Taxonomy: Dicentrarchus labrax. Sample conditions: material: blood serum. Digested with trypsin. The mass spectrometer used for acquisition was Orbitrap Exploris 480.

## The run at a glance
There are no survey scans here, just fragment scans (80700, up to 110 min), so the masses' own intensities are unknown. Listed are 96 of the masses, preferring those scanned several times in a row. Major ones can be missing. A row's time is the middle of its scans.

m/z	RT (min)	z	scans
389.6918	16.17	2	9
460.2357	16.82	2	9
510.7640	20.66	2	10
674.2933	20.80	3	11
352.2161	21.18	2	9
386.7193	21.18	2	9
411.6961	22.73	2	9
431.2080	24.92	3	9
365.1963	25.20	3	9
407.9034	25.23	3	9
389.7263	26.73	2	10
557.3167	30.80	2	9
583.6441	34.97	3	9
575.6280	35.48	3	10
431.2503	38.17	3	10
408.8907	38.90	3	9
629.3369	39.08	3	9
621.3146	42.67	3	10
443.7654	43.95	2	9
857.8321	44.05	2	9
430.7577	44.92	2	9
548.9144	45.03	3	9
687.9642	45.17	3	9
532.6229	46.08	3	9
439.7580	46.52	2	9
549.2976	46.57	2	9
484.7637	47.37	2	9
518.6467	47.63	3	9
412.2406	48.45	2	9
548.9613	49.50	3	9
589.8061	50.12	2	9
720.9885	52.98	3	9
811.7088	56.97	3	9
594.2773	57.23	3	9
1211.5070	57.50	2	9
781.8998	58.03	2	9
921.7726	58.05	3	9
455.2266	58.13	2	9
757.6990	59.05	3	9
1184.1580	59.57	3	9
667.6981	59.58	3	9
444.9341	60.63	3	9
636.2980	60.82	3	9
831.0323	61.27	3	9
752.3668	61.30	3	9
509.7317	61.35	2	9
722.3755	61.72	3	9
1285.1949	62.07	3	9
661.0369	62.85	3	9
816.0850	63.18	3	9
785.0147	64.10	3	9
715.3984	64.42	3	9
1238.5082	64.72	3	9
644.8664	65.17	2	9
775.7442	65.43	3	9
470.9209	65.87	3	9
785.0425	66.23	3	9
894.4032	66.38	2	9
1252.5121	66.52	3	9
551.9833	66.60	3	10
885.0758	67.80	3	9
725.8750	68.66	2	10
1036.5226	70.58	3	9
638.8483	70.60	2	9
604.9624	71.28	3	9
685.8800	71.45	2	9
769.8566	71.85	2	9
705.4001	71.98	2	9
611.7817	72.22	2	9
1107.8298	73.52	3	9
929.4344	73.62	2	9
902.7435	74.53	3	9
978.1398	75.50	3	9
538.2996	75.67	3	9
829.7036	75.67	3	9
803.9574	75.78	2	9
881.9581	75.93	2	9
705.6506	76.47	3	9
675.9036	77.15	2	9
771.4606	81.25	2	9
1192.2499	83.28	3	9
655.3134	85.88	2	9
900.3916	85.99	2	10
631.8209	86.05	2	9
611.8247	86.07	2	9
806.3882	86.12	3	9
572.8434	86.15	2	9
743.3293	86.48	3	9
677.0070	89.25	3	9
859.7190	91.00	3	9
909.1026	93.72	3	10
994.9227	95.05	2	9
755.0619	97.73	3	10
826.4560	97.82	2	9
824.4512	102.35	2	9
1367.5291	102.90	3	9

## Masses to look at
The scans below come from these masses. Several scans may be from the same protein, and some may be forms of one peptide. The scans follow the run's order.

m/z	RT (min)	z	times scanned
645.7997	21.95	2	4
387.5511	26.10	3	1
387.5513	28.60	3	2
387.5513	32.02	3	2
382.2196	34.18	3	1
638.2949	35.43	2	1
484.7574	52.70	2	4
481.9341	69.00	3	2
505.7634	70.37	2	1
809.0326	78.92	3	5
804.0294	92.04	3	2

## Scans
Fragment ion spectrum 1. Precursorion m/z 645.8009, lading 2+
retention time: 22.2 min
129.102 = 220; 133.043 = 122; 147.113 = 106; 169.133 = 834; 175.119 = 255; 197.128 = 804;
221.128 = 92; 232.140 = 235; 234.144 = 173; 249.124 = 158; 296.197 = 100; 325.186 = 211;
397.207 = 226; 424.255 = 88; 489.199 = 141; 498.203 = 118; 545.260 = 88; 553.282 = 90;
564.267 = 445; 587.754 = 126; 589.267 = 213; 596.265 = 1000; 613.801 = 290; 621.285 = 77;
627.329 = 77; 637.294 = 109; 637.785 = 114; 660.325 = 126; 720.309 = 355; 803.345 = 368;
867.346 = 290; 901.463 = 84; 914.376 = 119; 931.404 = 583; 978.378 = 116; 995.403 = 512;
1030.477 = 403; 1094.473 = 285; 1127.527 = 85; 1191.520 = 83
Fragment assignments:
ion	m/z
y1	175.119
y2	232.140
y5	589.267
y6	720.309
y7	867.346
y8	995.403
y8^2	498.203
y9	1094.473
y10	1191.520
y10^2	596.265
b2	197.128
b3	296.197
b4	424.255
y7-CH4SO	803.345
y8-CH4SO	931.404
y8-NH3	978.378
y8-H2O^2	489.199
y9-CH4SO	1030.477
y10-CH4SO	1127.527
y10-CH4SO^2	564.267
y10-NH3^2	587.754
b5-H2O	553.282
a2	169.133
prec-CH4SO^2	613.801
internal PVQ	325.186
Candidates:
1. VPVQM[Oxidation]MNNEGR | 0.98
Protein: Thyroxine-binding globulin (LOC127375470, A0A8P4KNY5)

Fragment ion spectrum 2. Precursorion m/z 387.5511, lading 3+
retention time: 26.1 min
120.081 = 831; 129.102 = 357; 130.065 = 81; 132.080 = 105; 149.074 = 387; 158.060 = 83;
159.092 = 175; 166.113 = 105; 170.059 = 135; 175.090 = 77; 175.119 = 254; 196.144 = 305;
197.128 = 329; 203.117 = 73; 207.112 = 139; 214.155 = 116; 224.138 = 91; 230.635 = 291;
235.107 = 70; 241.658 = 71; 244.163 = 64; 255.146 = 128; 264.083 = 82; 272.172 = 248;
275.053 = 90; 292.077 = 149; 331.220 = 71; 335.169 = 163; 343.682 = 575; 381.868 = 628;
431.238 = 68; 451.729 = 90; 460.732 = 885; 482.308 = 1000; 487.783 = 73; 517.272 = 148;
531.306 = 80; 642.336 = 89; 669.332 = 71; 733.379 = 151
Fragment assignments:
ion	m/z
y1	175.119
y2	272.172
y4	531.306
y5	733.379
y6^2	431.238
y7^2	487.783
y2-NH3	255.146
immonium W	159.092
Candidates:
1. WLKW[Oxidation]MKPR | 0.30
2. WLKWM[Oxidation]KPR | 0.05
3. other | 0.65
These differ only in where the modification sits.
Protein: Thyroxine-binding globulin (LOC127375470, A0A8P4KNY5), if the peptide is right

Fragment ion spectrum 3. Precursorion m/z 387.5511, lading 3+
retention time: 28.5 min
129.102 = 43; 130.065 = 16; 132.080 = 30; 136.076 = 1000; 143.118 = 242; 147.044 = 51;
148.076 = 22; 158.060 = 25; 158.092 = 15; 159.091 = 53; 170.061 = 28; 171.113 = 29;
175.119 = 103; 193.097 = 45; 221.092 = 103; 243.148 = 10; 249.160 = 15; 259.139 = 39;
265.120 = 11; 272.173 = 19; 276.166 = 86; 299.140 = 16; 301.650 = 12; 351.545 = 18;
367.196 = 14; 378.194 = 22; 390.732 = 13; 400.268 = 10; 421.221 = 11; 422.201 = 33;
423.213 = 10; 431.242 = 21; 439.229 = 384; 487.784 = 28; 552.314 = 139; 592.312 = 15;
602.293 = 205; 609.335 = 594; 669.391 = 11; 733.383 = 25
Fragment assignments:
ion	m/z
y1	175.119
y2	272.173
y3	400.268
y5	733.383
y5^2	367.196
y6^2	431.242
y7^2	487.784
y1-NH3	158.092
immonium W	159.091
Candidates:
1. WLKWM[Oxidation]KPR | 0.90
Protein: Thyroxine-binding globulin (LOC127375470, A0A8P4KNY5)

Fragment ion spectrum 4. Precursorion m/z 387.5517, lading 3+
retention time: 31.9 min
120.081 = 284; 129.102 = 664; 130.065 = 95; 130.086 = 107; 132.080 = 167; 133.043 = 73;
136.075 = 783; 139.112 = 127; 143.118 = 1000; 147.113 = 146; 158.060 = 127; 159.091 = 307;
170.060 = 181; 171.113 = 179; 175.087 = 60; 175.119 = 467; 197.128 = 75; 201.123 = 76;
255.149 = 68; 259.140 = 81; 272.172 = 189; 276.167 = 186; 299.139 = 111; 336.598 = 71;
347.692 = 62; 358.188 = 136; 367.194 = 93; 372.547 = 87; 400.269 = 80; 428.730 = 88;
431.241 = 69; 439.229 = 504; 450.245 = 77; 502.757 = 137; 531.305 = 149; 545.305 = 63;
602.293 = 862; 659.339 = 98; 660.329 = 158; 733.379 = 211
The same precursor as scan 3, but 3 min later. A modification may sit on another residue here, which would move the fragments between the two sites. Recurring here: scan 3's y1, y2, y3, y5, y5^2 and y6^2.
Fragment assignments:
ion	m/z
y1	175.119
y2	272.172
y3	400.269
y4	531.305
y5	733.379
y5^2	367.194
y6^2	431.241
immonium W	159.091
Candidates:
1. WLKW[Oxidation]MKPR | 0.85
2. WLKWM[Oxidation]KPR | 0.05
These differ only in where the modification sits.
Protein: Thyroxine-binding globulin (LOC127375470, A0A8P4KNY5)

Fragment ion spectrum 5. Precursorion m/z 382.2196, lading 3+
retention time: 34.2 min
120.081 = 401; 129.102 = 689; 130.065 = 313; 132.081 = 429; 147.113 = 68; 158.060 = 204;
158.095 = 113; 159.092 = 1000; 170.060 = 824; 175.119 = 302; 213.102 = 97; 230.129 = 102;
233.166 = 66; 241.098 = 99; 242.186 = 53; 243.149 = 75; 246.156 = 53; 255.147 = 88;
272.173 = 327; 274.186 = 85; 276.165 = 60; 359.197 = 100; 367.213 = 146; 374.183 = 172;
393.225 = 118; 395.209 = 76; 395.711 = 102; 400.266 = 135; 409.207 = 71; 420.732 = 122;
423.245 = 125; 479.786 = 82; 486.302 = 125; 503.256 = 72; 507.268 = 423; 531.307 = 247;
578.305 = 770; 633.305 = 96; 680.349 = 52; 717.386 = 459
Relative to scan 3, the neutral mass is about 15.99 Da lighter. Recurring here: that scan's y1, y2 and y3. Shifted by that mass, divided by the ion's charge: scan 3's y5 to 717.386, y5^2 to 359.197, y6^2 to 423.245, y7^2 to 479.786.
Fragment assignments:
ion	m/z
y1	175.119
y2	272.173
y3	400.266
y4	531.307
y5	717.386
y5^2	359.197
y6^2	423.245
y7^2	479.786
y2-NH3	255.147
immonium W	159.092
Candidates:
1. WLKWMKPR | 0.99
Protein: Thyroxine-binding globulin (LOC127375470, A0A8P4KNY5)

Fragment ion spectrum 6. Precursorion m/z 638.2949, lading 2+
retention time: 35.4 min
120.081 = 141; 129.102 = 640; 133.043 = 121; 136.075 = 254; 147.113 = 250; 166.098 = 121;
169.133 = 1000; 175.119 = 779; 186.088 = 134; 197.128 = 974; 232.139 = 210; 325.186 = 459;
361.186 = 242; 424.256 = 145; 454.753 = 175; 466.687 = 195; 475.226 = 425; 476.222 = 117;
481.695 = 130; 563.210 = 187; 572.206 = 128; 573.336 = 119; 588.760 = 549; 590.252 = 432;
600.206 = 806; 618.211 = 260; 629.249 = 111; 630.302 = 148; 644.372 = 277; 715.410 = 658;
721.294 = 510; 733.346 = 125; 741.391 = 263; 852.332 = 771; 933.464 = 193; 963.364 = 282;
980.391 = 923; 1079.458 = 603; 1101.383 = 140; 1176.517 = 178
Relative to scan 1, this peptide measures about 15.01 Da lighter. The peaks in common include that scan's b2, b4, y1 and y2. Shifted by that mass, divided by the ion's charge: scan 1's y7 to 852.332, y8 to 980.391, y9 to 1079.458, y10 to 1176.517, y10^2 to 588.760.
Fragment assignments:
ion	m/z
y1	175.119
y2	232.139
y3	361.186
y4	475.226
y5	590.252
y6	721.294
y7	852.332
y8	980.391
y9	1079.458
y10	1176.517
y10^2	588.760
b2	197.128
b4	424.256
y8-NH3	963.364
y8-H2O^2	481.695
a2	169.133
internal PVQ	325.186
Candidates:
1. VPVQMMN[Deamidated]NEGR | 0.95
2. VPVQMMNN[Deamidated]EGR | 0.05
These differ only in where the modification sits.
Protein: Thyroxine-binding globulin (LOC127375470, A0A8P4KNY5)

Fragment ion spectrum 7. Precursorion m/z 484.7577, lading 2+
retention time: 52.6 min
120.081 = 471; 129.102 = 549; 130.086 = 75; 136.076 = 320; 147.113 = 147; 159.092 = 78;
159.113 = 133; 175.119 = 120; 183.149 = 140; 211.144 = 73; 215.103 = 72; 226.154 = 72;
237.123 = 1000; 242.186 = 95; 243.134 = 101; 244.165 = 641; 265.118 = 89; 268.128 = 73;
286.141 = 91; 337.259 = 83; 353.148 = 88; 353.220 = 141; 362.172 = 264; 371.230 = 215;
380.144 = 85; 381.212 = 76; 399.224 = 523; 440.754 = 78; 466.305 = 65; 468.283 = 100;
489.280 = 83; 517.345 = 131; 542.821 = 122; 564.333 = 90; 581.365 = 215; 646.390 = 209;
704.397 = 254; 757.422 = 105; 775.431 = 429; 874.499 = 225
Fragment assignments:
ion	m/z
y1	147.113
y2	244.165
y6	704.397
b2	265.118
b3	380.144
y1-H2O	129.102
y1-NH3	130.086
y2-H2O	226.154
a2	237.123
internal DVF	362.172
immonium F	120.081
immonium Y	136.076
Candidates:
1. TYDVFVPK | 0.99
Protein: Thyroxine-binding globulin (LOC127375470, A0A8P4KNY5)

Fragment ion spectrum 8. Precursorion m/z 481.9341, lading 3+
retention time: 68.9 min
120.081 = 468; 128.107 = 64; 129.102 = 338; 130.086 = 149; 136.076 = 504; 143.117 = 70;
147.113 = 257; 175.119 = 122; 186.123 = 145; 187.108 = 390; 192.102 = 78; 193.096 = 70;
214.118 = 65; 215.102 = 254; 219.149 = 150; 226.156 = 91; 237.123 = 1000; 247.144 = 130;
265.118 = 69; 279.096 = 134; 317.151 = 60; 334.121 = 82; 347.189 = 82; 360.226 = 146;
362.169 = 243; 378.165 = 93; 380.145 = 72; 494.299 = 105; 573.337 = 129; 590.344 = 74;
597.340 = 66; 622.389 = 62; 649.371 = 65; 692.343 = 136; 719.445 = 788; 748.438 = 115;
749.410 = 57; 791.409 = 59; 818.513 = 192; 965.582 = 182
Compared with scan 7, the neutral mass is about 475.28 Da heavier. Recurring here: scan 7's b2, b3 and y1. Moved by the same mass: that scan's y2 to 719.445 (y6 here).
Fragment assignments:
ion	m/z
y1	147.113
y4	494.299
y5	622.389
y6	719.445
y6^2	360.226
y7	818.513
y8	965.582
y10^2	590.344
b2	265.118
b3	380.145
y1-H2O	129.102
y1-NH3	130.086
a2	237.123
internal DV-CO	187.108
internal DV	215.102
internal VF-CO	219.149
internal PK	226.156
internal VF	247.144
internal YD	279.096
internal DVF	362.169
internal YDV	378.165
internal PKFSI	573.337
immonium F	120.081
immonium Y	136.076
Candidates:
1. TYDVFVPKFSIK | 0.99
Protein: Thyroxine-binding globulin (LOC127375470, A0A8P4KNY5)

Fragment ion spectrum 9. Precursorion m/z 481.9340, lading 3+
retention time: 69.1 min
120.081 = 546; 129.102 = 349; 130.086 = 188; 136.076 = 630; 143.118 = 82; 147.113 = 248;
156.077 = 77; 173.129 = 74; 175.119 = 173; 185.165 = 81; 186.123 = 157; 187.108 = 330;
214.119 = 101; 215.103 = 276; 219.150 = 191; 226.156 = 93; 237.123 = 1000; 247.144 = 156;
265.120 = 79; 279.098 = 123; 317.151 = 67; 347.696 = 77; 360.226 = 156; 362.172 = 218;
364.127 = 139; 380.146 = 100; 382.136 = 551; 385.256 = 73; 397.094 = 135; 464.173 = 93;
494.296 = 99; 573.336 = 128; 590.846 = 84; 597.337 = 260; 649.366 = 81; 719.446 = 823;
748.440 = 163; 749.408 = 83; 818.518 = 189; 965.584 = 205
Same precursor as scan 8 and at about the same time. Shared peaks include that scan's b2, b3, y1, y4, y6, y6^2, y7 and y8.
Fragment assignments:
ion	m/z
y1	147.113
y4	494.296
y6	719.446
y6^2	360.226
y7	818.518
y8	965.584
b2	265.120
b3	380.146
y1-H2O	129.102
y1-NH3	130.086
a2	237.123
internal DV-CO	187.108
internal DV	215.103
internal VF-CO	219.150
internal PK	226.156
internal VF	247.144
internal YD	279.098
internal DVF	362.172
internal PKFSI	573.336
immonium F	120.081
immonium Y	136.076
Candidates:
1. TYDVFVPKFSIK | 0.99
Protein: Thyroxine-binding globulin (LOC127375470, A0A8P4KNY5)

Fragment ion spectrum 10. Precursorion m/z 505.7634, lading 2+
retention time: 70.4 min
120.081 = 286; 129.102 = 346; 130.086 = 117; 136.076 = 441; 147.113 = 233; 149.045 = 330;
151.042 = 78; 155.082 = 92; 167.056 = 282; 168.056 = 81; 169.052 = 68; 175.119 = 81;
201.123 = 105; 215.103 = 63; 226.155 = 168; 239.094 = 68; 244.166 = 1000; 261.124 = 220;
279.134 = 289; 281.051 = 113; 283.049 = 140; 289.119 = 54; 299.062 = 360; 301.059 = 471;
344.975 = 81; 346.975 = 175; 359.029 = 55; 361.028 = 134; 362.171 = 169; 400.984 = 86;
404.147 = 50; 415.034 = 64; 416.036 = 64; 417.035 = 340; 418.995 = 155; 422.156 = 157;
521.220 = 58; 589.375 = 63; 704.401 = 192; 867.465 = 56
Against scan 7, this peptide measures about 42.01 Da heavier. Shared peaks include scan 7's y1, y2 and y6. Moved by the same mass: that scan's b3 to 422.156.
Fragment assignments:
ion	m/z
y1	147.113
y2	244.166
y5	589.375
y6	704.401
y7	867.465
b3	422.156
b4	521.220
y1-H2O	129.102
y1-NH3	130.086
y2-H2O	226.155
b2-H2O	289.119
b3-H2O	404.147
a2	279.134
internal DV	215.103
internal DVF	362.171
immonium F	120.081
immonium Y	136.076
Candidates:
1. [Acetyl]-TYDVFVPK | 0.90
Protein: Thyroxine-binding globulin (LOC127375470, A0A8P4KNY5)

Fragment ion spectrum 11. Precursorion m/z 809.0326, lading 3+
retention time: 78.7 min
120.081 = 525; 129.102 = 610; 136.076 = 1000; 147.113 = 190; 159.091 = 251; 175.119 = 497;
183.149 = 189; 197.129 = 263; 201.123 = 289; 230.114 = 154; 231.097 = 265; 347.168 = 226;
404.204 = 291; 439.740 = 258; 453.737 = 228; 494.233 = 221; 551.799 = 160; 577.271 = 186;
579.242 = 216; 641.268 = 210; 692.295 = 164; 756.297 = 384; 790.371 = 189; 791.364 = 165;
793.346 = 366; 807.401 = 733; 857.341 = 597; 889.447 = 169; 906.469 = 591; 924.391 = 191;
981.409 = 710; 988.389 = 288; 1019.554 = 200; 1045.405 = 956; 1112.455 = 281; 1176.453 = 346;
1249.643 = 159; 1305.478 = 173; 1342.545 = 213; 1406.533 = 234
Fragment assignments:
ion	m/z
y1	175.119
y3	347.168
y4	494.233
y5	641.268
y6	756.297
y7	857.341
y8	988.389
y9	1045.405
y10	1176.453
y11	1305.478
y12	1406.533
b7	807.401
b7^2	404.204
b8	906.469
b8^2	453.737
b9	1019.554
b11	1249.643
y5-CH4SO	577.271
y7-CH4SO	793.346
y8-CH4SO	924.391
y9-CH4SO	981.409
y10-CH4SO	1112.455
y12-CH4SO	1342.545
b7-NH3	790.371
b8-NH3	889.447
b10-H2O^2	551.799
internal TE	231.097
immonium F	120.081
immonium Y	136.076
Candidates:
1. SSYKLNNVLTEMGMTDM[Oxidation]FGDR | 0.99
Protein: Thyroxine-binding globulin (LOC127375470, A0A8P4KNY5)

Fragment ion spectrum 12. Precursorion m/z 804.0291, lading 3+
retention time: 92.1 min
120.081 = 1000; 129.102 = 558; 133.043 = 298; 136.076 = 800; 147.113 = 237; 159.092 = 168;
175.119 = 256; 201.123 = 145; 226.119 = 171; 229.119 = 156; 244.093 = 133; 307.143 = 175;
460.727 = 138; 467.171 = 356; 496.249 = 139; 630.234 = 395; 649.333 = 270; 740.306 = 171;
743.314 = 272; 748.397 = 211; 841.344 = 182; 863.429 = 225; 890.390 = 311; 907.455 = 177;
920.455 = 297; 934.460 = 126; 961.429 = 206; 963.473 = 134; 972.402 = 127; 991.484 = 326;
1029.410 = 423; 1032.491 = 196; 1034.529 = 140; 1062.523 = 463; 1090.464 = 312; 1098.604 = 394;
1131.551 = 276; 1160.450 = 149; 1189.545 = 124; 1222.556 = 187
Fragment assignments:
ion	m/z
y1	175.119
y6	740.306
y7	841.344
y8	972.402
y9	1029.410
y10	1160.450
b8	907.455
y13-H2O^2	743.314
immonium F	120.081
immonium Y	136.076
Candidates:
1. SSYKLN[Deamidated]NVLTEMGMTDMFGDR | 0.45
2. SSYKLNN[Deamidated]VLTEMGMTDMFGDR | 0.40
3. other | 0.15
These differ only in where the modification sits.
Protein: Thyroxine-binding globulin (LOC127375470, A0A8P4KNY5)

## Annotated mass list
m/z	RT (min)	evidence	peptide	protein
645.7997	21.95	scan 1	VPVQM[Oxidation]MNNEGR	Thyroxine-binding globulin (A0A8P4KNY5)
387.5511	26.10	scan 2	WLKW[Oxidation]MKPR (only a guess)	Thyroxine-binding globulin (A0A8P4KNY5), if the peptide is right
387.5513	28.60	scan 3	WLKWM[Oxidation]KPR	Thyroxine-binding globulin (A0A8P4KNY5)
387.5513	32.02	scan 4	WLKW[Oxidation]MKPR (site uncertain)	Thyroxine-binding globulin (A0A8P4KNY5)
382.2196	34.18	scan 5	WLKWMKPR	Thyroxine-binding globulin (A0A8P4KNY5)
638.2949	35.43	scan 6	VPVQMMN[Deamidated]NEGR (site uncertain)	Thyroxine-binding globulin (A0A8P4KNY5)
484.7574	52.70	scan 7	TYDVFVPK	Thyroxine-binding globulin (A0A8P4KNY5)
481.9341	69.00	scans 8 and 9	TYDVFVPKFSIK	Thyroxine-binding globulin (A0A8P4KNY5)
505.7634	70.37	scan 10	[Acetyl]-TYDVFVPK	Thyroxine-binding globulin (A0A8P4KNY5)
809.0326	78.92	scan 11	SSYKLNNVLTEMGMTDM[Oxidation]FGDR	Thyroxine-binding globulin (A0A8P4KNY5)
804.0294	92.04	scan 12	SSYKLN[Deamidated]NVLTEMGMTDMFGDR (site uncertain)	Thyroxine-binding globulin (A0A8P4KNY5)

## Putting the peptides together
- Scans 1, 3, 4, 5, 6, 7, 8, 9, 10, 11 and 12: 5 peptides of Thyroxine-binding globulin (LOC127375470, A0A8P4KNY5). These scans cover residues 238-248 and 295-335 of its 415 residues. Scan 2 may belong here too.